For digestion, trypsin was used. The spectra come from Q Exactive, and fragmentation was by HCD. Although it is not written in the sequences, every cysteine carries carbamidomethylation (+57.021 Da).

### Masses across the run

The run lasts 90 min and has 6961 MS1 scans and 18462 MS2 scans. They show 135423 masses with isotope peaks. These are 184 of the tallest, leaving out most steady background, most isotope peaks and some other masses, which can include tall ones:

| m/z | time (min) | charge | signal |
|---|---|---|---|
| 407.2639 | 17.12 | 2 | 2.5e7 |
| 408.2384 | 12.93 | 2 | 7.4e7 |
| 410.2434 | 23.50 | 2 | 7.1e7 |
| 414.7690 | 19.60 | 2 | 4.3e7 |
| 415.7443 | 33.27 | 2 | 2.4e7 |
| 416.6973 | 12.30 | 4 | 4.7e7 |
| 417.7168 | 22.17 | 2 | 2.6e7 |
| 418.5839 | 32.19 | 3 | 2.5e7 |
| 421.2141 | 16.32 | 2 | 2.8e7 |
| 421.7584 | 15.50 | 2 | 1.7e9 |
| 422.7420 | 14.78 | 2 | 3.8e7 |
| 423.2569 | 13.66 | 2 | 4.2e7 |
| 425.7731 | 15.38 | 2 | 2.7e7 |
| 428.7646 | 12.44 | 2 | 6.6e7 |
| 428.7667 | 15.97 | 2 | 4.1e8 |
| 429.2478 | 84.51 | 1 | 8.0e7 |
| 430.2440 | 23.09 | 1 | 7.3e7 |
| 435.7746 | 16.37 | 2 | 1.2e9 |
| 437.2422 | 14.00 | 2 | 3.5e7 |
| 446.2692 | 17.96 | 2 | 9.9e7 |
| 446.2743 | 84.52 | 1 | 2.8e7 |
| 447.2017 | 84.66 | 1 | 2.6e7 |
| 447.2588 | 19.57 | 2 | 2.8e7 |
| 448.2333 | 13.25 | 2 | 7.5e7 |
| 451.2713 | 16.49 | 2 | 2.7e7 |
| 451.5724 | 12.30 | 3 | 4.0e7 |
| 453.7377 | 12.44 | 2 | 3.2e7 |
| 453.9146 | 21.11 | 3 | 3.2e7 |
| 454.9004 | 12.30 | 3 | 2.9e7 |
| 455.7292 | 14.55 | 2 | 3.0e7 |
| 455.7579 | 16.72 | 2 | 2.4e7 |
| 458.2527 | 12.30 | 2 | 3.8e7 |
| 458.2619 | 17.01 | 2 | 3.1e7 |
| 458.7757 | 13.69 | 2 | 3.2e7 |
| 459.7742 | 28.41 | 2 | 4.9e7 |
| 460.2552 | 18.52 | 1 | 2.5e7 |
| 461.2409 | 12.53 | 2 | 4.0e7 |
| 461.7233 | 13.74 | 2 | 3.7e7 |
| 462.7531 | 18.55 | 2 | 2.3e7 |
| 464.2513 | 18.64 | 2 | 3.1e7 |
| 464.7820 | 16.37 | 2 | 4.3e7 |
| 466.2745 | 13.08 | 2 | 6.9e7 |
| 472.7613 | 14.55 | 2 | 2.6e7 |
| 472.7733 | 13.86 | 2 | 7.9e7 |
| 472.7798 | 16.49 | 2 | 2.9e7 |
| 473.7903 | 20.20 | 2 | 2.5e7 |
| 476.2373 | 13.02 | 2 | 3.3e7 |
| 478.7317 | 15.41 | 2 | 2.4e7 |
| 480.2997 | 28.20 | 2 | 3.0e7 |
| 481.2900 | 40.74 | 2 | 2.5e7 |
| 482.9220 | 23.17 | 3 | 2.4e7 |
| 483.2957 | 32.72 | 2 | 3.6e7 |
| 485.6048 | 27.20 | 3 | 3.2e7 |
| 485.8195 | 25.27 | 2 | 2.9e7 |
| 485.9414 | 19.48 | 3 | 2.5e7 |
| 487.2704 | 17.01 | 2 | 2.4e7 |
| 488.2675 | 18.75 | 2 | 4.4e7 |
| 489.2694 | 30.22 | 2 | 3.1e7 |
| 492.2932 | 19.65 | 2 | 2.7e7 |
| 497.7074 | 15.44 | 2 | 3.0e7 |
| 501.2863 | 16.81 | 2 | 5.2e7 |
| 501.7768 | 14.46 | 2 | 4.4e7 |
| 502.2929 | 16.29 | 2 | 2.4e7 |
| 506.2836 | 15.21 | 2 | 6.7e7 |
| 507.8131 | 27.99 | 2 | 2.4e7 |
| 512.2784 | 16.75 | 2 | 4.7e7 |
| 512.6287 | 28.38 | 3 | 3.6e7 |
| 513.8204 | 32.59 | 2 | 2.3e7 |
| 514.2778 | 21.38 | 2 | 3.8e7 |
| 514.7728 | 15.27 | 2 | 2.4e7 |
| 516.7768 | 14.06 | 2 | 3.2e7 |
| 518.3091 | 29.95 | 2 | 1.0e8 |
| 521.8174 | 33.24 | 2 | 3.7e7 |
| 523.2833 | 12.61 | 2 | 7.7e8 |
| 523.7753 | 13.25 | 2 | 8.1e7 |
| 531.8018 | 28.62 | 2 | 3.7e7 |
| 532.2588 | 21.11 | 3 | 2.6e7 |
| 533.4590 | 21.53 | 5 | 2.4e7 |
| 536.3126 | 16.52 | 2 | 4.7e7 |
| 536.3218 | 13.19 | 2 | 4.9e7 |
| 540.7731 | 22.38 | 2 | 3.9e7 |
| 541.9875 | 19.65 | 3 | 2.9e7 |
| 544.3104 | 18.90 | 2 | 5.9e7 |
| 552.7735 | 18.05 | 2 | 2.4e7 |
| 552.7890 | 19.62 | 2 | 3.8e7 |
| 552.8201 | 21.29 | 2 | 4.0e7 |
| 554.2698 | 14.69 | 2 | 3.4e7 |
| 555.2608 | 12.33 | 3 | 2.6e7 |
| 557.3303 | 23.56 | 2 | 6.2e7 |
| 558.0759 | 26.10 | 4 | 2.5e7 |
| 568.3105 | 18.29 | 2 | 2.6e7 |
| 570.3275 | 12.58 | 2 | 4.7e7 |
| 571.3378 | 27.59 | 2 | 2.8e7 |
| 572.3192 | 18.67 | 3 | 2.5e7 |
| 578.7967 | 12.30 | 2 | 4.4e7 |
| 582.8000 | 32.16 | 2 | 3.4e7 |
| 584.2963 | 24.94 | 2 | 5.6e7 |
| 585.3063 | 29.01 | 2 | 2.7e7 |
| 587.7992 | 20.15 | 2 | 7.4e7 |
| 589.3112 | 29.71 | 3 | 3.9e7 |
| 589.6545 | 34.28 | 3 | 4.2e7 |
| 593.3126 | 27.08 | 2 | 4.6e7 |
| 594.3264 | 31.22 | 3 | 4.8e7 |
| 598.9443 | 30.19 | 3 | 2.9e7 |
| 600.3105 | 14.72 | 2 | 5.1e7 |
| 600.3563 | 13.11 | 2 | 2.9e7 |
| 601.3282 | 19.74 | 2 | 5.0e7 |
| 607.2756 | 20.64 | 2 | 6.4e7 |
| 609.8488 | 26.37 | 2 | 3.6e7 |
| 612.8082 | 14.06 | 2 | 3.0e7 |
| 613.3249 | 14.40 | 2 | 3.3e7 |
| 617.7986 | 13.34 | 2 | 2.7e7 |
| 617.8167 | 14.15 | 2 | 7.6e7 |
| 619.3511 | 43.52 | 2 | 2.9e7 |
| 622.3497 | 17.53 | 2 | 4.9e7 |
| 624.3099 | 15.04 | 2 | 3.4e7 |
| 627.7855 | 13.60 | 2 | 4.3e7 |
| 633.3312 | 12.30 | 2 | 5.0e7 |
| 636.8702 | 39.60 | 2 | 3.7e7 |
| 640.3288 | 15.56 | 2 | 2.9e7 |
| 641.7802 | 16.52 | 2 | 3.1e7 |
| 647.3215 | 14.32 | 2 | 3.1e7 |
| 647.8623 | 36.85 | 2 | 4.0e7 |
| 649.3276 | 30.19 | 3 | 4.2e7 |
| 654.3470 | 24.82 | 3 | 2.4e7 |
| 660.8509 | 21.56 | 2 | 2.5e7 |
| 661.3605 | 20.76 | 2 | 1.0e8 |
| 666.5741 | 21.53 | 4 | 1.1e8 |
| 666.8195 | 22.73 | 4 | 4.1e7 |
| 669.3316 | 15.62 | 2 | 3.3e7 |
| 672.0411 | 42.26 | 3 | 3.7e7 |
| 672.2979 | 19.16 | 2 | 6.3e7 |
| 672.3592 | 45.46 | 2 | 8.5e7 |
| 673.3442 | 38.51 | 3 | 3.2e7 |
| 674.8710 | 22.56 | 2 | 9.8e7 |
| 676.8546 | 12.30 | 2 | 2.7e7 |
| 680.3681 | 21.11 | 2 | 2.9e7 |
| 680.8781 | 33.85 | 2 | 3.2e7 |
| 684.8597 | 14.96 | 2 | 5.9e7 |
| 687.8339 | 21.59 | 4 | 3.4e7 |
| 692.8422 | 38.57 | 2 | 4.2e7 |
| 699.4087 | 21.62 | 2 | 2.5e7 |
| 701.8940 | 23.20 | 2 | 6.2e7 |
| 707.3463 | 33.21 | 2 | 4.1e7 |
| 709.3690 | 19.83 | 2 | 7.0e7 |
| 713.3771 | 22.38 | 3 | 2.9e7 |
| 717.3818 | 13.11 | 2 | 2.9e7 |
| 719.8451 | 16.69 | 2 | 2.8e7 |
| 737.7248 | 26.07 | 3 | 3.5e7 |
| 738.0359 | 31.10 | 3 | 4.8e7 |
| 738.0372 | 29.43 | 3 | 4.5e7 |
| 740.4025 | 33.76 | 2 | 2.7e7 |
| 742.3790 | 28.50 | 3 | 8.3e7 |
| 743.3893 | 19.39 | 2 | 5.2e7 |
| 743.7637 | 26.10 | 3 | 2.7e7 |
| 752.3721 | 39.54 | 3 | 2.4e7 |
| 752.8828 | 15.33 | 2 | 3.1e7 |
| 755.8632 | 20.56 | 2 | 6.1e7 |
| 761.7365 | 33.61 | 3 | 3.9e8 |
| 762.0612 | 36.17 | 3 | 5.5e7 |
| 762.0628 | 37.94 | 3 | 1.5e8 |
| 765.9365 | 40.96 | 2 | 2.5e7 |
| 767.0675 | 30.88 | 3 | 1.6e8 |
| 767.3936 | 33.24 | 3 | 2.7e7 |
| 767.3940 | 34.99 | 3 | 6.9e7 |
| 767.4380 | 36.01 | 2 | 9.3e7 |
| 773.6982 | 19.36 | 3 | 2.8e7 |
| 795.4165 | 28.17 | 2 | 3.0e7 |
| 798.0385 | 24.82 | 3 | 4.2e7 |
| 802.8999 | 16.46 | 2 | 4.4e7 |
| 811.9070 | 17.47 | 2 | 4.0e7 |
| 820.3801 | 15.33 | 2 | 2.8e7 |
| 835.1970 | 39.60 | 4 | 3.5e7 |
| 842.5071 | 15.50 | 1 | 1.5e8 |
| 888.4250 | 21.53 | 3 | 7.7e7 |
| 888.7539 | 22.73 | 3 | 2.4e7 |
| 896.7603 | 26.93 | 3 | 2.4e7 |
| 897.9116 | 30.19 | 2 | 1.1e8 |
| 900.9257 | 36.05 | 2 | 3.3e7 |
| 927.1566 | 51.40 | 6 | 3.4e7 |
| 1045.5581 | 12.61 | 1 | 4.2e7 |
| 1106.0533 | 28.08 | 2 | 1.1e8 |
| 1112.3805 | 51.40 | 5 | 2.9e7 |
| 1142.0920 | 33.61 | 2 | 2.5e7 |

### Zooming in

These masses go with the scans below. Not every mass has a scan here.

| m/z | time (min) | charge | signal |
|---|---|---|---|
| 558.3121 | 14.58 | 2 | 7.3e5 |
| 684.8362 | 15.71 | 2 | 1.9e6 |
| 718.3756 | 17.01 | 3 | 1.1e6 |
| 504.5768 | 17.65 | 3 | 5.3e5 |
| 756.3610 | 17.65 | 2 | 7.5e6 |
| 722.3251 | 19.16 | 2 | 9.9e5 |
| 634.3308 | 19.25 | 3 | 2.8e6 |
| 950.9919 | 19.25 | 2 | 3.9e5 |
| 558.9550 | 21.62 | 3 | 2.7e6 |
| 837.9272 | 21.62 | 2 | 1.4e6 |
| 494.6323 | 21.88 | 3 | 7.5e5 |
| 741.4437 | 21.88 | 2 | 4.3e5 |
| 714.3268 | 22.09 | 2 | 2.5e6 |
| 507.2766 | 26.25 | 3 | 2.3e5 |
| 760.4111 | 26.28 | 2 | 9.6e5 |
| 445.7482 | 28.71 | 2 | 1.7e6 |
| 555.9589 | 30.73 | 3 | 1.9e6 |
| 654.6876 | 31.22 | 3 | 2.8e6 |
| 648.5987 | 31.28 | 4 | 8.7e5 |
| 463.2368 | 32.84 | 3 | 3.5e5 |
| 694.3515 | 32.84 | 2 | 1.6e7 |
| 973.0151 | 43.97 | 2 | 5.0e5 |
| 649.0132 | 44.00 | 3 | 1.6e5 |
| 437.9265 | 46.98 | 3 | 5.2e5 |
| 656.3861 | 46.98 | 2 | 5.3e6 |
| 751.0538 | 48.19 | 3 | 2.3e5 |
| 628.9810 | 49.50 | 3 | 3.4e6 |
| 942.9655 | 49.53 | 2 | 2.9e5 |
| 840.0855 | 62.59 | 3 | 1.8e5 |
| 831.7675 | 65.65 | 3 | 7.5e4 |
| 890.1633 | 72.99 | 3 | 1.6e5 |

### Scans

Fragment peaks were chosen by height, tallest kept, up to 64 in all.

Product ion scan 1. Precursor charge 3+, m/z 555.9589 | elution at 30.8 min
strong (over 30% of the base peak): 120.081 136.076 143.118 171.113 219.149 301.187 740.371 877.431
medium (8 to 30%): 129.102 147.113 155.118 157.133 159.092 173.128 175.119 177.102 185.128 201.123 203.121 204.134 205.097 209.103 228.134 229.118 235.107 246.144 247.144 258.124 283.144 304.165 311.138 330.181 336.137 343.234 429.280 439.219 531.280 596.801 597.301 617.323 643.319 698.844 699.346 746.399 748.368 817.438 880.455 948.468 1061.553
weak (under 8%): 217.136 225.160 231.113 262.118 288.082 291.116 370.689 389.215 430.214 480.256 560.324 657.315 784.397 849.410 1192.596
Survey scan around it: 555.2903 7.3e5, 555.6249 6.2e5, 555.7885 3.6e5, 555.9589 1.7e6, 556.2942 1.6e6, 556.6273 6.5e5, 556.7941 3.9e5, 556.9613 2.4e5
Putative IDs:
  VAVGFMLAHPYGFTR | near certain, 99%
Fragment ions: [(120.08, "imm F"), (136.08, "imm Y"), (143.12, "a2"), (157.13, "internal LA-CO"), (171.11, "b2"), (175.12, "y1"), (177.10, "internal GF-CO"), (185.13, "internal LA"), (205.10, "internal GF"), (209.10, "internal AH"), (228.13, "internal AVG"), (304.17, "internal VGF"), (336.14, "internal GFM"), (370.69, "y6²⁺"), (430.21, "y7-H2O²⁺"), (439.22, "y7²⁺"), (480.26, "y4"), (531.28, "y9²⁺"), (596.80, "y10²⁺"), (597.30, "y10²⁺+i"), (643.32, "y5"), (698.84, "y12²⁺"), (699.35, "y12²⁺+i"), (740.37, "y6"), (877.43, "y7"), (948.47, "y8"), (1061.55, "y9"), (1192.60, "y10")]

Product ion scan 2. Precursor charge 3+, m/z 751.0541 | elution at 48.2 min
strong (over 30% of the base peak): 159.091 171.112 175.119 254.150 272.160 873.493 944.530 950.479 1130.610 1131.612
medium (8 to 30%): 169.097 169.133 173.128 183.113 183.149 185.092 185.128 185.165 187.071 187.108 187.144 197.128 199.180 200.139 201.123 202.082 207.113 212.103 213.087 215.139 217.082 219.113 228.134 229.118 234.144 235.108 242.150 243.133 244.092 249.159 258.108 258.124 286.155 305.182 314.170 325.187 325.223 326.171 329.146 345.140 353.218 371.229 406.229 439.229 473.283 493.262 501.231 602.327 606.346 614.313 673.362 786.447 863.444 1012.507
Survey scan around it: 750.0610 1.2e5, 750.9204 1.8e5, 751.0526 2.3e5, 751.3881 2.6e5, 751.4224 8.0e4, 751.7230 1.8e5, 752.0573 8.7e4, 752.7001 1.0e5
Putative IDs:
  VSNAELLFAAADVSEQISTASK | very likely, 90%
Fragment ions: [(169.10, "b2-H2O"), (187.11, "b2"), (234.14, "y2"), (305.18, "y3"), (406.23, "y4"), (493.26, "y5"), (501.23, "b5"), (606.35, "y6"), (614.31, "b6"), (863.44, "y8"), (950.48, "y9")]

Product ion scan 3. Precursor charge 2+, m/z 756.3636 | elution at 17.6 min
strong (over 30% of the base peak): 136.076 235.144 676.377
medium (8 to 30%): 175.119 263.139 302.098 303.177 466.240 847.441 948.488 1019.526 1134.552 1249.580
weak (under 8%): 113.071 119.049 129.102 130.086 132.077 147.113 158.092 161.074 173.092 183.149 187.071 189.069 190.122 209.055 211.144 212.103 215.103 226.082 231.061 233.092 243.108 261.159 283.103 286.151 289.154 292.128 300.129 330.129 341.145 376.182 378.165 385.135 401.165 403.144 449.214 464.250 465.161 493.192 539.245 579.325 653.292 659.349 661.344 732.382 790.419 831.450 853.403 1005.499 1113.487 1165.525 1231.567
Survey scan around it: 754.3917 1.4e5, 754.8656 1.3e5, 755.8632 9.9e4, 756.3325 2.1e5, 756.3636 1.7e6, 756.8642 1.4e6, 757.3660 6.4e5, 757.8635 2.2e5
Putative IDs:
  YVDDATGNPLYQR | near certain, 99%
Fragment ions: [(136.08, "imm Y"), (158.09, "y1-NH3"), (173.09, "internal AT"), (175.12, "y1"), (183.15, "internal PL-CO"), (187.07, "internal DA"), (211.14, "internal PL"), (212.10, "internal NP"), (215.10, "internal VD"), (231.06, "internal DD"), (235.14, "a2"), (263.14, "b2"), (286.15, "y2-NH3"), (292.13, "internal YQ"), (302.10, "internal DDA"), (303.18, "y2"), (330.13, "internal VDD"), (378.17, "b3"), (401.17, "internal VDDA"), (403.14, "internal DDAT"), (449.21, "y3-NH3"), (466.24, "y3"), (493.19, "b4"), (579.33, "y4"), (659.35, "y5-NH3"), (676.38, "y5"), (790.42, "y6"), (847.44, "y7"), (948.49, "y8"), (1019.53, "y9"), (1134.55, "y10"), (1231.57, "y11-H2O"), (1249.58, "y11")]

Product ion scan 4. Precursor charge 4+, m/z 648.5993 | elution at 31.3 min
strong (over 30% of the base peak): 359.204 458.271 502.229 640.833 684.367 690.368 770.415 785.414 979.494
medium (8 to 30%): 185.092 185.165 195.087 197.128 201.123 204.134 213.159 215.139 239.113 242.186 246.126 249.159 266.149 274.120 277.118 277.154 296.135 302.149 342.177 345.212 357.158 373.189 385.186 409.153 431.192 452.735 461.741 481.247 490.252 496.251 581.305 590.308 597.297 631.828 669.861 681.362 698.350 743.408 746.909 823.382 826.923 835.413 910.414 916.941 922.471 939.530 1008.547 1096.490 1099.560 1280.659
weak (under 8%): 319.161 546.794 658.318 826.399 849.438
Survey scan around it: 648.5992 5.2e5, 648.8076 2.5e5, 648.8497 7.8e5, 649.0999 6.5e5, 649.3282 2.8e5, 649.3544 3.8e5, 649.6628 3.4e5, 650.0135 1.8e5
Putative IDs:
  LKPGFEAPVCIVTSLGHTPEVPSR | near certain, 99%
Fragment ions: [(185.09, "internal PS"), (185.17, "internal IV-CO"), (195.09, "internal GH"), (197.13, "internal PV"), (201.12, "internal VT"), (213.16, "internal IV"), (239.11, "internal HT"), (242.19, "b2"), (246.13, "internal CI-CO"), (274.12, "internal CI"), (277.12, "internal FE"), (296.14, "internal GHT"), (302.15, "internal PGF"), (342.18, "y3-NH3"), (357.16, "internal PVC"), (359.20, "y3"), (373.19, "internal VCI"), (431.19, "internal PGFE"), (452.74, "y8-H2O²⁺"), (458.27, "y4"), (461.74, "y8²⁺"), (481.25, "y9-H2O²⁺"), (490.25, "y9²⁺"), (502.23, "internal PGFEA"), (546.79, "y10²⁺"), (581.31, "y11-H2O²⁺"), (590.31, "y11²⁺"), (631.83, "y12-H2O²⁺"), (640.83, "y12²⁺"), (681.36, "y13-H2O²⁺"), (684.37, "y6"), (690.37, "y13²⁺"), (743.41, "b7"), (746.91, "y14²⁺"), (785.41, "y7"), (826.92, "y15²⁺"), (922.47, "y8"), (939.53, "b9"), (979.49, "y9"), (1099.56, "b10"), (1280.66, "y12")]

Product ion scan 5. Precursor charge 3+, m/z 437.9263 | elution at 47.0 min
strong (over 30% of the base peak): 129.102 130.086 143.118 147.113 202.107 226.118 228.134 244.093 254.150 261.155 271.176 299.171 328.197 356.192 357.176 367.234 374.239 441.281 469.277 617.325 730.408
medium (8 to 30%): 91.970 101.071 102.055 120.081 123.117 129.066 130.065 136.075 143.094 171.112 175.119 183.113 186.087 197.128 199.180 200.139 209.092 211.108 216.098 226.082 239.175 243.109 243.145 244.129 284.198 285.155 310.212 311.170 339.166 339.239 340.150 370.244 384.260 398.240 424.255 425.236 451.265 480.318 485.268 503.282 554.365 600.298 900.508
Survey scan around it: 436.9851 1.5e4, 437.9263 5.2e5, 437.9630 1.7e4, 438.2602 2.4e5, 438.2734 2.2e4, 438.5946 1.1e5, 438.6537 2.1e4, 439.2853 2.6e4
Putative IDs:
  AGGILGILNELNK | near certain, 99%
Fragment ions: [(101.07, "a2"), (102.06, "imm E"), (129.07, "b2"), (129.10, "y1-H2O"), (130.09, "y1-NH3"), (147.11, "y1"), (186.09, "b3"), (228.13, "internal GGI"), (243.15, "y2-H2O"), (244.13, "y2-NH3"), (261.16, "y2"), (271.18, "a4"), (284.20, "internal GIL"), (299.17, "b4"), (339.17, "internal LNE-H2O"), (357.18, "internal LNE"), (374.24, "y3"), (398.24, "internal GILN"), (441.28, "a6"), (451.27, "b6-H2O"), (469.28, "b6"), (485.27, "y4-H2O"), (503.28, "y4"), (600.30, "y5-NH3"), (617.33, "y5"), (730.41, "y6"), (900.51, "y8")]

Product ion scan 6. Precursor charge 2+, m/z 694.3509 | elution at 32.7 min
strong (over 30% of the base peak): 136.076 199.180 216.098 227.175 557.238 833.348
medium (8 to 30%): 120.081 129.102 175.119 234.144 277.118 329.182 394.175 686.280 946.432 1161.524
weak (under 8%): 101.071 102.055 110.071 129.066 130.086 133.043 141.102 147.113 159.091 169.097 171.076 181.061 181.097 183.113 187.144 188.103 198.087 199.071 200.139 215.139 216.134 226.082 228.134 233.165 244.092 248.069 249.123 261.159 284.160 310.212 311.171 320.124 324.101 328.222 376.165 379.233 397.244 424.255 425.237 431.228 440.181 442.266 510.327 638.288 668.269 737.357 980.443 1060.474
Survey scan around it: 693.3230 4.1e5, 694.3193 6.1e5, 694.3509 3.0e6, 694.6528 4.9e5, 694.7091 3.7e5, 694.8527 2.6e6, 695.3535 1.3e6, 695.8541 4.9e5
Putative IDs:
  LITNIFEYCSK | near certain, 99%
Fragment ions: [(102.06, "imm E"), (120.08, "imm F"), (129.10, "y1-H2O"), (130.09, "y1-NH3"), (133.04, "imm C(cam)"), (136.08, "imm Y"), (147.11, "y1"), (187.14, "internal IT-CO"), (188.10, "internal TN-CO"), (198.09, "internal TN-H2O"), (199.18, "a2"), (200.14, "internal NI-CO"), (215.14, "internal IT"), (216.10, "internal TN"), (216.13, "y2-H2O"), (227.18, "b2"), (228.13, "internal NI"), (233.17, "internal IF-CO"), (234.14, "y2"), (248.07, "internal CS"), (249.12, "internal FE-CO"), (261.16, "internal IF"), (277.12, "internal FE"), (310.21, "b3-H2O"), (311.17, "internal ITN-H2O"), (324.10, "internal YC"), (328.22, "b3"), (329.18, "internal ITN"), (376.17, "y3-H2O"), (394.18, "y3"), (424.26, "b4-H2O"), (425.24, "b4-NH3"), (440.18, "internal FEY"), (442.27, "b4"), (557.24, "y4"), (668.27, "y5-H2O"), (686.28, "y5"), (833.35, "y6"), (946.43, "y7"), (1060.47, "y8"), (1161.52, "y9")]

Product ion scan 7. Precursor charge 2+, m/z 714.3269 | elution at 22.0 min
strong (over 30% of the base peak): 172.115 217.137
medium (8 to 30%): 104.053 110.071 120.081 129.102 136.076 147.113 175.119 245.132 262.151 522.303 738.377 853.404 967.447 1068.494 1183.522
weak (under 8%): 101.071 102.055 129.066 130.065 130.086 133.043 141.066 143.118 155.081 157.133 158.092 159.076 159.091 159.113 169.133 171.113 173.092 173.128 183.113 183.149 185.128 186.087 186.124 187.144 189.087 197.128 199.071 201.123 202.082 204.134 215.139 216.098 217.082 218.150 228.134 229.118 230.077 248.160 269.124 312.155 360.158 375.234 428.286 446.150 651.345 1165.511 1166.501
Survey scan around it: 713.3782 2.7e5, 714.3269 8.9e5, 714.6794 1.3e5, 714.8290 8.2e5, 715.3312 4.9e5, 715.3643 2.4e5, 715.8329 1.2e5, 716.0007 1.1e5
Putative IDs:
  MIDTNDSEFLSR | near certain, 99%
Fragment ions: [(102.06, "imm E"), (104.05, "imm M"), (120.08, "imm F"), (158.09, "y1-NH3"), (173.13, "internal LS-CO"), (175.12, "y1"), (183.11, "internal LS-H2O"), (189.09, "internal DT-CO"), (199.07, "internal DT-H2O"), (201.12, "internal LS"), (202.08, "internal ND-CO"), (216.10, "internal TN"), (217.08, "internal DT"), (217.14, "a2"), (229.12, "internal ID"), (230.08, "internal ND"), (245.13, "b2"), (262.15, "y2"), (360.16, "b3"), (375.23, "y3"), (446.15, "internal DTND"), (522.30, "y4"), (651.35, "y5"), (738.38, "y6"), (853.40, "y7"), (967.45, "y8"), (1068.49, "y9"), (1165.51, "y10-H2O"), (1166.50, "b10"), (1183.52, "y10")]

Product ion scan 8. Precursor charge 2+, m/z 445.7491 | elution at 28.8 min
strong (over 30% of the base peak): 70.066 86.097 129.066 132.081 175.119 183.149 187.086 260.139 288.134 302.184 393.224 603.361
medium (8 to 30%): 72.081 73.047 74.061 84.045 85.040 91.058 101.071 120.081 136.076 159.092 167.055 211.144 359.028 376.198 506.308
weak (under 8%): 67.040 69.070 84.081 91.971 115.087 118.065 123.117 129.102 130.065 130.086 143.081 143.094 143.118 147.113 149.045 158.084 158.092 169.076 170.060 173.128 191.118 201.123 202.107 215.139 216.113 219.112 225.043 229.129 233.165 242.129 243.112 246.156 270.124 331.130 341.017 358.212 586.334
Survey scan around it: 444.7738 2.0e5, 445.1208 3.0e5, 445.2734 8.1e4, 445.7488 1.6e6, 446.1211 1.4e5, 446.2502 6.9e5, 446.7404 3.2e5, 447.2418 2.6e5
Putative IDs:
  TWPIFAR | near certain, 98%
Fragment ions: [(70.07, "imm P"), (74.06, "a1"), (86.10, "imm L/I"), (120.08, "imm F"), (158.09, "y1-NH3"), (159.09, "imm W"), (175.12, "y1"), (183.15, "internal PI-CO"), (191.12, "internal FA-CO"), (211.14, "internal PI"), (219.11, "internal FA"), (229.13, "y2-NH3"), (246.16, "y2"), (260.14, "a2"), (270.12, "b2-H2O"), (288.13, "b2"), (302.18, "y5²⁺"), (358.21, "internal PIF"), (376.20, "y3-NH3"), (393.22, "y3"), (506.31, "y4"), (586.33, "y5-NH3"), (603.36, "y5")]

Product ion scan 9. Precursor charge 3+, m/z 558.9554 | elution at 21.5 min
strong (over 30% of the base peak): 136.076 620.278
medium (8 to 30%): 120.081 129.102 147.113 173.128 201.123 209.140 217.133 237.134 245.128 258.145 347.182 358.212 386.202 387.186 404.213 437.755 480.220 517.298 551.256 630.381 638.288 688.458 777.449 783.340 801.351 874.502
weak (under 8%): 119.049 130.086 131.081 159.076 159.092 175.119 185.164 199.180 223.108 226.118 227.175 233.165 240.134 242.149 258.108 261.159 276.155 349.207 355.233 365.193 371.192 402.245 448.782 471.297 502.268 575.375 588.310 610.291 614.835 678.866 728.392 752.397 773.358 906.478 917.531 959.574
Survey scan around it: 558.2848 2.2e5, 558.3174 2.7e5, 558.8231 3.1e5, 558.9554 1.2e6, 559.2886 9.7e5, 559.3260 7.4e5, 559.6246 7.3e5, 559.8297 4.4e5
Putative IDs:
  HVQDASYPFLIQEK | near certain, 99%
Fragment ions: [(120.08, "imm F"), (129.10, "y1-H2O"), (130.09, "y1-NH3"), (131.08, "internal AS-CO"), (136.08, "imm Y"), (147.11, "y1"), (159.08, "internal AS"), (199.18, "internal LI-CO"), (209.14, "a2"), (217.13, "internal PF-CO"), (227.18, "internal LI"), (233.17, "internal FL-CO"), (237.13, "b2"), (242.15, "internal IQ"), (245.13, "internal PF"), (258.11, "internal QE"), (258.15, "y2-H2O"), (261.16, "internal FL"), (276.16, "y2"), (347.18, "b3-H2O"), (355.23, "internal LIQ"), (358.21, "internal PFL"), (365.19, "b3"), (371.19, "internal IQE"), (386.20, "y3-H2O"), (387.19, "y3-NH3"), (404.21, "y3"), (437.76, "y7²⁺"), (471.30, "internal PFLI"), (480.22, "b4"), (517.30, "y4"), (551.26, "b5"), (610.29, "a6"), (620.28, "b6-H2O"), (630.38, "y5"), (638.29, "b6"), (728.39, "internal PFLIQE"), (773.36, "a7"), (777.45, "y6"), (783.34, "b7-H2O"), (801.35, "b7"), (874.50, "y7")]

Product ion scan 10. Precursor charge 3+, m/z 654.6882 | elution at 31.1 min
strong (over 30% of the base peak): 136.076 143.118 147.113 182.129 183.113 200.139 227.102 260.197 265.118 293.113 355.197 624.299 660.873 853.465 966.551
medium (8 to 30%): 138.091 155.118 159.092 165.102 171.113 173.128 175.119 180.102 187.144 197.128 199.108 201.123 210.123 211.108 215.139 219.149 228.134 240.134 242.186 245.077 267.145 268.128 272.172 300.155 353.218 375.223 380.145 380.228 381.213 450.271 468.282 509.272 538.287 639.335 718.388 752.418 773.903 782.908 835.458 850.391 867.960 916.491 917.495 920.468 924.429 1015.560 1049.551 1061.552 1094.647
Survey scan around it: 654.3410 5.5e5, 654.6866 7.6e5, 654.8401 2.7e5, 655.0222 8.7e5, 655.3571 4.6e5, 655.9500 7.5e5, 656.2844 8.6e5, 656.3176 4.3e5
Putative IDs:
  QVGLEDPEKLTLTYDLK | near certain, 99%
Fragment ions: [(136.08, "imm Y"), (143.12, "internal GL-CO"), (147.11, "y1"), (171.11, "internal GL"), (187.14, "internal LT-CO"), (197.13, "internal LT-H2O"), (199.11, "internal PE-CO"), (200.14, "a2"), (210.12, "b2-H2O"), (211.11, "b2-NH3"), (215.14, "internal LT"), (227.10, "internal PE"), (228.13, "b2"), (242.19, "y2-H2O"), (245.08, "internal ED"), (260.20, "y2"), (265.12, "internal TY"), (267.15, "b3-H2O"), (268.13, "b3-NH3"), (300.16, "internal GLE"), (355.20, "internal PEK"), (375.22, "y3"), (380.15, "internal TYD"), (380.23, "b4-H2O"), (381.21, "b4-NH3"), (468.28, "internal PEKL"), (509.27, "b5-H2O"), (538.29, "y4"), (624.30, "b6-H2O"), (639.34, "y5"), (660.87, "y11²⁺"), (718.39, "y12²⁺"), (752.42, "y6"), (773.90, "y13-H2O²⁺"), (782.91, "y13²⁺"), (835.46, "y7-H2O"), (850.39, "b8-H2O"), (853.47, "y7"), (867.96, "y15²⁺"), (917.50, "y16²⁺"), (966.55, "y8"), (1094.65, "y9")]

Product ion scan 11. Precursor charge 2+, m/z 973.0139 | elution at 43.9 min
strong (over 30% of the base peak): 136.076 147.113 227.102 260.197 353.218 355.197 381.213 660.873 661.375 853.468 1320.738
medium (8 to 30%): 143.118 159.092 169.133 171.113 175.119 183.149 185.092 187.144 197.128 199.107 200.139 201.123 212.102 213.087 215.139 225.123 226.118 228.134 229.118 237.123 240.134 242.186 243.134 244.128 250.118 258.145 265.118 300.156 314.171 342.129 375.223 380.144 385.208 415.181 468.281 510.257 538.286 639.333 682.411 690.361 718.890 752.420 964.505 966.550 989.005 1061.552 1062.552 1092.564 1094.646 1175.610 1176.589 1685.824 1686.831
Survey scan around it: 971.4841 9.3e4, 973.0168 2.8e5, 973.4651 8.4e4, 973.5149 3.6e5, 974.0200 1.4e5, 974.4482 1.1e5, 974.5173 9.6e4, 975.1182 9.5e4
Compared with scan 10, the neutral mass is about 17.03 Da lighter. Shared peaks include scan 10's y3, y4, y5, y6, y7, y8, y9 and y11²⁺.
Putative IDs:
  [Gln->pyro-Glu]-QVGLEDPEKLTLTYDLK | near certain, 99%
Fragment ions: [(136.08, "imm Y"), (143.12, "internal GL-CO"), (147.11, "y1"), (171.11, "internal GL"), (185.09, "internal DP-CO"), (187.14, "internal LT-CO"), (197.13, "internal LT-H2O"), (199.11, "internal PE-CO"), (201.12, "internal DL-CO"), (213.09, "internal DP"), (215.14, "internal LT"), (225.12, "internal LE-H2O"), (227.10, "internal PE"), (229.12, "internal DL"), (237.12, "internal TY-CO"), (240.13, "a3"), (242.19, "y2-H2O"), (243.13, "internal LE"), (250.12, "b3-H2O"), (258.15, "internal EK"), (260.20, "y2"), (265.12, "internal TY"), (300.16, "internal GLE"), (342.13, "internal EDP"), (353.22, "a4"), (355.20, "internal PEK"), (375.22, "y3"), (380.14, "internal TYD"), (381.21, "b4"), (415.18, "internal GLED"), (468.28, "internal PEKL"), (510.26, "b5"), (538.29, "y4"), (639.33, "y5"), (660.87, "y11²⁺"), (661.38, "y11²⁺+i"), (682.41, "internal PEKLTL"), (752.42, "y6"), (853.47, "y7"), (964.51, "p-NH3²⁺"), (966.55, "y8"), (1092.56, "b10"), (1094.65, "y9"), (1320.74, "y11"), (1685.82, "b15"), (1686.83, "b15+i")]

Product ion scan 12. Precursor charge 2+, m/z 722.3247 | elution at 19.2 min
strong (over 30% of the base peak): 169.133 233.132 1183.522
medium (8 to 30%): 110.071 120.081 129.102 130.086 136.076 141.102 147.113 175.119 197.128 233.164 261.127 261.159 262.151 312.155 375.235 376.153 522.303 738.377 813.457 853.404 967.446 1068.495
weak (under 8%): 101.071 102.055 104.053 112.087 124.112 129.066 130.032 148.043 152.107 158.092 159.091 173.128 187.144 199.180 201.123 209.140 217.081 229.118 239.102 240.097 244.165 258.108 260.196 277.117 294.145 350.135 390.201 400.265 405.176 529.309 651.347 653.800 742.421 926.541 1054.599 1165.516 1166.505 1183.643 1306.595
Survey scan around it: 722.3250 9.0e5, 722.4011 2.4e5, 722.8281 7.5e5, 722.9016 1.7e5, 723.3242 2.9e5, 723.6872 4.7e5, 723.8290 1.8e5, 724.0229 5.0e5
Against scan 7, this peptide measures about 16.00 Da heavier. The peaks in common include scan 7's y3, y4, y5, y6, y7, y8, y9 and y10. Moved by the same mass: scan 7's b2 to 261.13, b3 to 376.15.
Putative IDs:
  M[Oxidation]IDTNDSEFLSR | near certain, 99%
Fragment ions: [(102.06, "imm E"), (104.05, "imm M"), (112.09, "imm R-NH3"), (120.08, "imm F"), (158.09, "y1-NH3"), (173.13, "internal LS-CO"), (175.12, "y1"), (197.13, "b2-CH4SO"), (201.12, "internal LS"), (217.08, "internal DT"), (229.12, "internal ID"), (233.13, "a2"), (233.16, "internal FL-CO"), (261.13, "b2"), (261.16, "internal FL"), (262.15, "y2"), (277.12, "internal EF"), (312.16, "b3-CH4SO"), (375.24, "y3"), (376.15, "b3"), (390.20, "internal EFL"), (522.30, "y4"), (651.35, "y5"), (738.38, "y6"), (853.40, "y7"), (967.45, "y8"), (1068.50, "y9"), (1165.52, "y10-H2O"), (1166.51, "y10-NH3"), (1183.52, "y10")]

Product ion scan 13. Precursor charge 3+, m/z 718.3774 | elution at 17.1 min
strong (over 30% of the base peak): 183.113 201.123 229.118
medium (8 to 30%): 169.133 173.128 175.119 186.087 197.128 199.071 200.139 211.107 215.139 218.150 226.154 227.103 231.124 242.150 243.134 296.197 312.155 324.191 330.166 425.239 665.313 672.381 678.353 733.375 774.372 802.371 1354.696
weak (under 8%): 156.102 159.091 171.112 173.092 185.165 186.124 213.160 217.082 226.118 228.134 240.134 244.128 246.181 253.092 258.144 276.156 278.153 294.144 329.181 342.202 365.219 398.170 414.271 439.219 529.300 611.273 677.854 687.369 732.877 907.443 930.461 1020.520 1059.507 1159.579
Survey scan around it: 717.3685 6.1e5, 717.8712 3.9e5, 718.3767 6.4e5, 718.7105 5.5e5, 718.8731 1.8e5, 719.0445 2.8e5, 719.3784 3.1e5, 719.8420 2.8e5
Putative IDs:
  EVLESIQPVVEKHPEYEK | near certain, 99%
Fragment ions: [(201.12, "a2"), (211.11, "b2-H2O"), (229.12, "b2"), (258.14, "y2-H2O"), (276.16, "y2"), (296.20, "internal PVV"), (312.16, "internal LES-H2O"), (324.19, "b3-H2O"), (329.18, "internal SIQ"), (330.17, "internal LES"), (342.20, "b3"), (425.24, "internal PVVE"), (439.22, "y3"), (665.31, "y5"), (677.85, "y11²⁺"), (678.35, "y11²⁺+i"), (732.88, "y12-H2O²⁺"), (733.38, "y12-NH3²⁺"), (802.37, "y6"), (930.46, "y7"), (1059.51, "y8"), (1354.70, "y11")]

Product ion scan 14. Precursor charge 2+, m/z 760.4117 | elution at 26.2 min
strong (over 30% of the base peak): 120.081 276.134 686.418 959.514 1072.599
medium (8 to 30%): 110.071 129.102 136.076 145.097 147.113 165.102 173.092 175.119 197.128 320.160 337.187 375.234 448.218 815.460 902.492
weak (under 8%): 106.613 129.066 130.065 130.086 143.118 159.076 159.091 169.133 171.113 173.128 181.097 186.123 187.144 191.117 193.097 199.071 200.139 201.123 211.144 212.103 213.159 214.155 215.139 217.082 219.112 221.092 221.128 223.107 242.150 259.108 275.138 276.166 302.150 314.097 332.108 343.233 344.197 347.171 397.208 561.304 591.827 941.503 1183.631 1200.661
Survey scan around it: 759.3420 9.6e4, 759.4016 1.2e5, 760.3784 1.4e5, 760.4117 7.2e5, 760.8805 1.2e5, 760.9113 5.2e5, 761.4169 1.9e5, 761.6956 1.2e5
Putative IDs:
  TAFQIGSEPTIVTR | near certain, 99%
Fragment ions: [(120.08, "imm F"), (143.12, "internal IG-CO"), (145.10, "a2"), (171.11, "internal IG"), (173.09, "b2"), (173.13, "internal VT-CO"), (175.12, "y1"), (187.14, "internal TI-CO"), (191.12, "internal AF-CO"), (197.13, "internal TI-H2O"), (199.07, "internal SE-H2O"), (201.12, "internal VT"), (213.16, "internal IV"), (214.16, "internal QI-CO"), (215.14, "internal TI"), (217.08, "internal SE"), (219.11, "internal AF"), (242.15, "internal QI"), (276.13, "internal FQ"), (276.17, "y2"), (302.15, "b3-H2O"), (320.16, "b3"), (347.17, "internal AFQ"), (375.23, "y3"), (448.22, "b4"), (561.30, "b5"), (591.83, "y11-H2O²⁺"), (686.42, "y6"), (815.46, "y7"), (902.49, "y8"), (941.50, "y9-H2O"), (959.51, "y9"), (1072.60, "y10"), (1183.63, "y11-NH3"), (1200.66, "y11")]

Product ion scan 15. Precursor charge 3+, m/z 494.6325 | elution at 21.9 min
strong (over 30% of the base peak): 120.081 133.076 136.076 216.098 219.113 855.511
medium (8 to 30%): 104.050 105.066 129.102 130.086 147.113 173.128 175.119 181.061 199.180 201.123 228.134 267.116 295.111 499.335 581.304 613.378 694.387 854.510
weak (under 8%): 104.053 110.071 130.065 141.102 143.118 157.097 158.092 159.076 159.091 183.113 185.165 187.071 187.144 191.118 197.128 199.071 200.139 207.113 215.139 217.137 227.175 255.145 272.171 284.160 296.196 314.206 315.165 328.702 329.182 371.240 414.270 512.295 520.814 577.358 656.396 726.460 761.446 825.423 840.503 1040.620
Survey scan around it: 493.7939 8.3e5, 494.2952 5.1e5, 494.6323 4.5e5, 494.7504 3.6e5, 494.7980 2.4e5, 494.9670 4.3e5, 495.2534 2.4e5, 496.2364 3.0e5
Putative IDs:
  SQIISLNLNPVRK | near certain, 99%
Fragment ions: [(129.10, "y1-H2O"), (130.09, "y1-NH3"), (147.11, "y1"), (199.07, "b2-NH3"), (216.10, "b2"), (329.18, "b3"), (499.34, "y4"), (520.81, "y9²⁺"), (577.36, "y10²⁺"), (613.38, "y5"), (726.46, "y6"), (840.50, "y7"), (1040.62, "y9")]

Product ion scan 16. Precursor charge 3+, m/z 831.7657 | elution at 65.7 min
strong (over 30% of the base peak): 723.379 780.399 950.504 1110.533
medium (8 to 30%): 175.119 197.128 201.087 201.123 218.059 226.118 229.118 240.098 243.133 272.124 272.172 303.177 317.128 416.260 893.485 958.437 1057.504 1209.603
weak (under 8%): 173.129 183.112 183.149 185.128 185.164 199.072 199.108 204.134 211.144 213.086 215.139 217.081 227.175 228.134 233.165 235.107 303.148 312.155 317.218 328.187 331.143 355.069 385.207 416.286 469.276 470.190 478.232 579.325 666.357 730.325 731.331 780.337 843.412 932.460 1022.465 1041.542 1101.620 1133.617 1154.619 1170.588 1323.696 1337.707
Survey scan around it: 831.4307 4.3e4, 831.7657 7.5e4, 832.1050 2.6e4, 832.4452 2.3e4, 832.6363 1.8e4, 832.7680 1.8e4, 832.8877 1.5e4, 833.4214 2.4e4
Putative IDs:
  AAELSEEIDVLLVCGIGGSYLGAR isolated at M+1 | near certain, 99%
Fragment ions: [(173.13, "internal LS-CO"), (175.12, "y1"), (183.11, "internal LS-H2O"), (199.07, "internal SE-H2O"), (201.09, "internal AE"), (201.12, "internal LS"), (215.14, "internal EL-CO"), (217.08, "internal SE"), (218.06, "internal CG"), (227.18, "internal LL"), (228.13, "internal GIG"), (229.12, "internal ID"), (243.13, "internal EL"), (272.12, "b3"), (303.18, "y3"), (317.13, "internal VCG"), (328.19, "internal IDV"), (331.14, "internal CGI"), (385.21, "b4"), (416.26, "y4"), (579.33, "y5"), (666.36, "y6"), (723.38, "y7"), (730.33, "b7"), (731.33, "b7+i"), (780.40, "y8"), (843.41, "b8"), (893.49, "y9"), (950.50, "y10"), (958.44, "b9"), (1057.50, "b10"), (1110.53, "y11"), (1170.59, "b11"), (1209.60, "y12")]

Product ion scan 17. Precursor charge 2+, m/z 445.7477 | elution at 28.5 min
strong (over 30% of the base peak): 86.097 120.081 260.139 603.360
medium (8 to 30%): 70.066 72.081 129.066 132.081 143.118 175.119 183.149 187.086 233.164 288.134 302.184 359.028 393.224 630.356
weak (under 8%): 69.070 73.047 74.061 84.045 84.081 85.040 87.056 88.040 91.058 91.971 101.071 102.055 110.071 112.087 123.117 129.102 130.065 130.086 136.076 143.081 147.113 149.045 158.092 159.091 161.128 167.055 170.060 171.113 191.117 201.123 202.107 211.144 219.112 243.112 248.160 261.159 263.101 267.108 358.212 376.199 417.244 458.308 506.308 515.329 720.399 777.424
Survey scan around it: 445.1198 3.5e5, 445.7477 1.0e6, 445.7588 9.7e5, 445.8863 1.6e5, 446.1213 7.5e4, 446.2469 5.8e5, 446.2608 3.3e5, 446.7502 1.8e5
Same precursor as scan 8 and at about the same time. The peaks in common include scan 8's b2, y1, y3, y4, y5 and y5²⁺.
Putative IDs:
  TWPIFAR | very likely, 85%
Fragment ions: [(70.07, "imm P"), (74.06, "a1"), (86.10, "imm L/I"), (112.09, "imm R-NH3"), (120.08, "imm F"), (158.09, "y1-NH3"), (159.09, "imm W"), (175.12, "y1"), (183.15, "internal PI-CO"), (191.12, "internal FA-CO"), (211.14, "internal PI"), (219.11, "internal FA"), (233.16, "internal IF-CO"), (260.14, "a2"), (261.16, "internal IF"), (288.13, "b2"), (302.18, "y5²⁺"), (358.21, "internal PIF"), (376.20, "y3-NH3"), (393.22, "y3"), (506.31, "y4"), (603.36, "y5")]

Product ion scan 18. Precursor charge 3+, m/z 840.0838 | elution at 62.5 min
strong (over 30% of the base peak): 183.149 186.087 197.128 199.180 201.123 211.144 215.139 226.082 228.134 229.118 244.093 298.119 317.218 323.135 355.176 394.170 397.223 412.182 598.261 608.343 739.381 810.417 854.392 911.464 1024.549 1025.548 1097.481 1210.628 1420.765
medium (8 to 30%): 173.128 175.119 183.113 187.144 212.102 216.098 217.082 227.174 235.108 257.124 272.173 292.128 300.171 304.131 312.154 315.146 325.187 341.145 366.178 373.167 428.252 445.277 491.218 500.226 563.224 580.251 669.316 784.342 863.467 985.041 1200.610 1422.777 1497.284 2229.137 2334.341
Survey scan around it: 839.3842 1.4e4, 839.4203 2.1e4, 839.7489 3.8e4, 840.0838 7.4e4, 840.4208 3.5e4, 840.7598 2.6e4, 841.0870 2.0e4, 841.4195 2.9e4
Putative IDs:
  ENPAWWQGQPIWLTAMYQGLK isolated at M+1 | near certain, 98%
Fragment ions: [(183.15, "internal PI-CO"), (186.09, "internal QG"), (187.14, "internal LT-CO"), (197.13, "internal LT-H2O"), (211.14, "internal PI"), (212.10, "internal NP"), (215.14, "internal LT"), (216.10, "a2"), (226.08, "b2-H2O"), (244.09, "b2"), (272.17, "internal IW-CO"), (292.13, "internal YQ"), (300.17, "internal IW"), (304.13, "internal TAM"), (315.15, "internal WQ"), (317.22, "y3"), (323.14, "b3-H2O"), (341.15, "b3"), (355.18, "internal PAW"), (373.17, "internal WW"), (394.17, "b4-H2O"), (397.22, "internal PIW"), (412.18, "b4"), (428.25, "y4-NH3"), (445.28, "y4"), (500.23, "internal WQGQ"), (580.25, "b5-H2O"), (598.26, "b5"), (608.34, "y5"), (669.32, "internal PAWWQ"), (739.38, "y6"), (784.34, "b6"), (810.42, "y7"), (911.46, "y8"), (1024.55, "y9"), (1025.55, "y9+i"), (1097.48, "b9"), (1210.63, "y10"), (1420.77, "y12")]

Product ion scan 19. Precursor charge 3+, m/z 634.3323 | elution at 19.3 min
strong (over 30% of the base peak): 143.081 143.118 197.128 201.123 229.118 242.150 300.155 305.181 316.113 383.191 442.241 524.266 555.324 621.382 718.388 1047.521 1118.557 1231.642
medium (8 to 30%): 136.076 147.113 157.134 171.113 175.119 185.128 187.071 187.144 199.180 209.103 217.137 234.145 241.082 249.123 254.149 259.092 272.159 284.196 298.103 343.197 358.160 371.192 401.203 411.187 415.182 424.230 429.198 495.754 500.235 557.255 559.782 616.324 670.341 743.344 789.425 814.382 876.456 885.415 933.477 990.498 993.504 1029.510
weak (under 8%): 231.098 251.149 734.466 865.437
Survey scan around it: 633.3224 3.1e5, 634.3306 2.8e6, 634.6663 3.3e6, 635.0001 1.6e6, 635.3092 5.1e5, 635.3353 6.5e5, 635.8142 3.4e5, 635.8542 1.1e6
Putative IDs:
  AAVEEGIIAGGGSAYIHASK | near certain, 99%
Fragment ions: [(136.08, "imm Y"), (143.08, "b2"), (143.12, "internal AV-CO"), (147.11, "y1"), (157.13, "internal IA-CO"), (171.11, "internal AV"), (185.13, "internal IA"), (187.07, "internal EG"), (201.12, "internal VE-CO"), (209.10, "internal HA"), (229.12, "internal VE"), (231.10, "internal EE-CO"), (234.15, "y2"), (241.08, "internal EE-H2O"), (242.15, "b3"), (251.15, "internal IH"), (259.09, "internal EE"), (284.20, "internal GII"), (298.10, "internal EEG-H2O"), (300.16, "internal AVE"), (305.18, "y3"), (316.11, "internal EEG"), (343.20, "a4"), (358.16, "internal VEE"), (371.19, "b4"), (415.18, "internal VEEG"), (424.23, "y4-H2O"), (429.20, "internal AVEE"), (442.24, "y4"), (495.75, "y10²⁺"), (500.24, "b5"), (524.27, "y11²⁺"), (555.32, "y5"), (557.26, "b6"), (559.78, "y12²⁺"), (616.32, "y13²⁺"), (670.34, "b7"), (718.39, "y6"), (789.43, "y7"), (876.46, "y8"), (933.48, "y9"), (990.50, "y10"), (1029.51, "y11-H2O"), (1047.52, "y11"), (1118.56, "y12"), (1231.64, "y13")]

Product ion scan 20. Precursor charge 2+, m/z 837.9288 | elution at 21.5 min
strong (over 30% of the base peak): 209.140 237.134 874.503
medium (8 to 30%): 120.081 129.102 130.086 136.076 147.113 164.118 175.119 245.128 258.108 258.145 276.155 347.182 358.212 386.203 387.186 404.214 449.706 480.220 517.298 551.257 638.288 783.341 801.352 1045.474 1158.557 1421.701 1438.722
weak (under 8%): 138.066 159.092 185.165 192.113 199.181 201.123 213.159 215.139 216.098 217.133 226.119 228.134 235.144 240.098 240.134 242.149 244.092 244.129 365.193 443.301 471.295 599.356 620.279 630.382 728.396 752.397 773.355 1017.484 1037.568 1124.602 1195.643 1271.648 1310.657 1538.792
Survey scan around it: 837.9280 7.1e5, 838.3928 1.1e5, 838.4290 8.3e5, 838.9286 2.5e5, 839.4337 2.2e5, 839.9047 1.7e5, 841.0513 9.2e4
The same neutral mass as scan 9, in a different charge state and at about the same time. Shared peaks include that scan's b6, b7, y1, y2, y3, y4, y5 and y7.
Putative IDs:
  HVQDASYPFLIQEK | near certain, 99%
Fragment ions: [(120.08, "imm F"), (129.10, "y1-H2O"), (130.09, "y1-NH3"), (136.08, "imm Y"), (147.11, "y1"), (209.14, "a2"), (216.10, "internal QD-CO"), (217.13, "internal PF-CO"), (228.13, "internal VQ"), (237.13, "b2"), (240.10, "internal QE-H2O"), (242.15, "internal IQ"), (244.09, "internal QD"), (245.13, "internal PF"), (258.11, "internal QE"), (258.15, "y2-H2O"), (276.16, "y2"), (347.18, "b3-H2O"), (358.21, "internal PFL"), (365.19, "b3"), (386.20, "y3-H2O"), (387.19, "y3-NH3"), (404.21, "y3"), (449.71, "b8²⁺"), (471.30, "internal PFLI"), (480.22, "b4"), (517.30, "y4"), (551.26, "b5"), (599.36, "internal PFLIQ"), (620.28, "b6-H2O"), (630.38, "y5"), (638.29, "b6"), (728.40, "internal PFLIQE"), (773.36, "a7"), (783.34, "b7-H2O"), (801.35, "b7"), (874.50, "y7"), (1017.48, "a9"), (1037.57, "y8"), (1045.47, "b9"), (1124.60, "y9"), (1158.56, "b10"), (1195.64, "y10"), (1271.65, "b11"), (1310.66, "y11"), (1421.70, "y12-NH3"), (1438.72, "y12")]

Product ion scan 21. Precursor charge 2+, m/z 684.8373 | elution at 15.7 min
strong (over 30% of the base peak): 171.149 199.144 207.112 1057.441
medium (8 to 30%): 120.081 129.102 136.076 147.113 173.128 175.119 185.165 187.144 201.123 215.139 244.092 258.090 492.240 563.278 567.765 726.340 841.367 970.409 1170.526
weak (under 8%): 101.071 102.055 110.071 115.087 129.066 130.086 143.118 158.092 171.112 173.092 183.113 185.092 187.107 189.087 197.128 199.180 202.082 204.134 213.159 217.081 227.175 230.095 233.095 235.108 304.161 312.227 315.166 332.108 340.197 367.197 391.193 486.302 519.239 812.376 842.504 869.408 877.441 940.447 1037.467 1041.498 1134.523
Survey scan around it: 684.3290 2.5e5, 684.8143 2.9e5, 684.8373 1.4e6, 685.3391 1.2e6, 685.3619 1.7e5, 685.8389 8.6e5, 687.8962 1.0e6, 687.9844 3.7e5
Putative IDs:
  VVLSEDYATSER | near certain, 99%
Fragment ions: [(102.06, "imm E"), (136.08, "imm Y"), (158.09, "y1-NH3"), (171.15, "a2"), (173.09, "internal AT"), (173.13, "internal LS-CO"), (175.12, "y1"), (183.11, "internal LS-H2O"), (185.17, "internal VL-CO"), (189.09, "internal TS"), (199.14, "b2"), (201.12, "internal LS"), (207.11, "internal YA-CO"), (213.16, "internal VL"), (217.08, "internal SE"), (235.11, "internal YA"), (304.16, "y2"), (312.23, "b3"), (332.11, "internal SED"), (391.19, "y3"), (492.24, "y4"), (563.28, "y5"), (726.34, "y6"), (841.37, "y7"), (970.41, "y8"), (1057.44, "y9"), (1170.53, "y10")]

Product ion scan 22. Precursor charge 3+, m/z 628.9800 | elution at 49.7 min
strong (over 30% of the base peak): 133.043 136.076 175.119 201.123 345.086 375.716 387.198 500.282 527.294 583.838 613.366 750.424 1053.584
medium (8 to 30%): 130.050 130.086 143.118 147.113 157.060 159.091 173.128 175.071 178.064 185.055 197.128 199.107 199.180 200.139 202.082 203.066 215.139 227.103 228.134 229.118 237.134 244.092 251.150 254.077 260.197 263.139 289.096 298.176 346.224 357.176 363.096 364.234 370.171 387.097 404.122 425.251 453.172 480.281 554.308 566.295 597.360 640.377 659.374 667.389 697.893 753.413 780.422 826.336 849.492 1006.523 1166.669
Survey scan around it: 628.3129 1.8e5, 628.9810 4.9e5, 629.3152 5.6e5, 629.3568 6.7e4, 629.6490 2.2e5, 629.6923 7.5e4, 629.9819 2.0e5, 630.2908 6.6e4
Putative IDs:
  DSCQDLLGFVHLIPDR | near certain, 99%
Fragment ions: [(133.04, "imm C(cam)"), (175.07, "a2"), (175.12, "y1"), (185.06, "b2-H2O"), (201.12, "internal DL-CO"), (203.07, "b2"), (229.12, "internal DL"), (237.13, "internal VH"), (244.09, "internal QD"), (251.15, "internal HL"), (289.10, "internal CQ"), (345.09, "b3-H2O"), (357.18, "internal QDL"), (363.10, "b3"), (364.23, "internal HLI"), (370.17, "y3-NH3"), (375.72, "y6²⁺"), (387.20, "y3"), (404.12, "internal CQD"), (425.25, "y7²⁺"), (500.28, "y4"), (527.29, "y9²⁺"), (583.84, "y10²⁺"), (613.37, "y5"), (640.38, "y11²⁺"), (697.89, "y12²⁺"), (750.42, "y6"), (753.41, "y13-NH3²⁺"), (849.49, "y7"), (1053.58, "y9"), (1166.67, "y10")]

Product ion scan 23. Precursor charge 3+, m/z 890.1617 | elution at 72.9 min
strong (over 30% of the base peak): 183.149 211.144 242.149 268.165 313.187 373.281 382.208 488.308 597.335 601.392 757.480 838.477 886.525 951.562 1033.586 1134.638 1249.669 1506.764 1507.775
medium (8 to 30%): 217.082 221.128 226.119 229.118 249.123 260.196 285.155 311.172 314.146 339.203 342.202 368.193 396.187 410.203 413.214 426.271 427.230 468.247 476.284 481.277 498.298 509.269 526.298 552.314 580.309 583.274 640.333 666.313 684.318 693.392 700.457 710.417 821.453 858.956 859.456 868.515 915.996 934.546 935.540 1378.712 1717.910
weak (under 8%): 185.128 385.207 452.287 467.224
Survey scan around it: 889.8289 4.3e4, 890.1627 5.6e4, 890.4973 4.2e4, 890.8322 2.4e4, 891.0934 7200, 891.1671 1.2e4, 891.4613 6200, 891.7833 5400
Putative IDs:
  LGANAVALQLPIGAEDTFEGVIDLLK isolated at M+1 | near certain, 98%
Fragment ions: [(183.15, "internal LP-CO"), (185.13, "internal AL"), (211.14, "internal LP"), (217.08, "internal DT"), (221.13, "internal TF-CO"), (229.12, "internal ID"), (242.15, "b3"), (249.12, "internal TF"), (260.20, "y2"), (268.17, "internal PIG"), (285.16, "internal NAV"), (313.19, "internal ALQ"), (314.15, "internal GANA"), (339.20, "internal QLP"), (342.20, "internal IDL"), (373.28, "y3"), (385.21, "internal GVID"), (410.20, "b5-NH3"), (426.27, "internal ALQL"), (427.23, "b5"), (452.29, "internal LQLP"), (468.25, "internal PIGAE"), (488.31, "y4"), (509.27, "b6-NH3"), (526.30, "b6"), (580.31, "b7-NH3"), (583.27, "internal PIGAED"), (597.34, "b7"), (601.39, "y5"), (693.39, "b8-NH3"), (700.46, "y6"), (710.42, "b8"), (757.48, "y7"), (821.45, "b9-NH3"), (838.48, "b9"), (858.96, "y16²⁺"), (859.46, "y16²⁺+i"), (868.52, "y8-H2O"), (886.53, "y8"), (951.56, "b10"), (1033.59, "y9"), (1134.64, "y10"), (1249.67, "y11"), (1378.71, "y12"), (1506.76, "y14"), (1507.78, "y14+i")]

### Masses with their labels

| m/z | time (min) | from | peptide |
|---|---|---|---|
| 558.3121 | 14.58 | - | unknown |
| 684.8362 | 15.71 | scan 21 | VVLSEDYATSER |
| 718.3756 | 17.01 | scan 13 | EVLESIQPVVEKHPEYEK |
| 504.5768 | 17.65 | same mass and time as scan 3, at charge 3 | YVDDATGNPLYQR |
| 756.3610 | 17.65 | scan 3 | YVDDATGNPLYQR |
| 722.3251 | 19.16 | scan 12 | M[Oxidation]IDTNDSEFLSR |
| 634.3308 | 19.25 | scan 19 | AAVEEGIIAGGGSAYIHASK |
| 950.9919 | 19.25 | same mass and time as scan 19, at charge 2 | AAVEEGIIAGGGSAYIHASK |
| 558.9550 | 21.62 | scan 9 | HVQDASYPFLIQEK |
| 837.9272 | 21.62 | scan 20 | HVQDASYPFLIQEK |
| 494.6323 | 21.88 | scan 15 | SQIISLNLNPVRK |
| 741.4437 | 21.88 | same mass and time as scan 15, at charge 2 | SQIISLNLNPVRK |
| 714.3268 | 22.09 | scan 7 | MIDTNDSEFLSR |
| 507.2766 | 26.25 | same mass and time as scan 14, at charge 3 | TAFQIGSEPTIVTR |
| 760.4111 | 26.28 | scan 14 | TAFQIGSEPTIVTR |
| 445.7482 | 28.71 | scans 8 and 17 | TWPIFAR |
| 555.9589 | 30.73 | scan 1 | VAVGFMLAHPYGFTR |
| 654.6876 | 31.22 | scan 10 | QVGLEDPEKLTLTYDLK |
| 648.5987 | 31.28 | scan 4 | LKPGFEAPVCIVTSLGHTPEVPSR |
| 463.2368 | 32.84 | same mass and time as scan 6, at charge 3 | LITNIFEYCSK |
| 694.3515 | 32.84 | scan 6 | LITNIFEYCSK |
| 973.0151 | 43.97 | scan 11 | [Gln->pyro-Glu]-QVGLEDPEKLTLTYDLK |
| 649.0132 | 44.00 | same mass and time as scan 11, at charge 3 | [Gln->pyro-Glu]-QVGLEDPEKLTLTYDLK |
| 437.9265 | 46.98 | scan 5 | AGGILGILNELNK |
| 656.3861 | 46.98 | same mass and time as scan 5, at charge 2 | AGGILGILNELNK |
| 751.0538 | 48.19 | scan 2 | VSNAELLFAAADVSEQISTASK |
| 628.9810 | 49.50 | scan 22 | DSCQDLLGFVHLIPDR |
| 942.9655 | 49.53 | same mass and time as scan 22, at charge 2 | DSCQDLLGFVHLIPDR |
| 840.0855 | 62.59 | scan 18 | ENPAWWQGQPIWLTAMYQGLK isolated at M+1 |
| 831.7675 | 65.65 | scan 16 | AAELSEEIDVLLVCGIGGSYLGAR isolated at M+1 |
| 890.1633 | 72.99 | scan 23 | LGANAVALQLPIGAEDTFEGVIDLLK isolated at M+1 |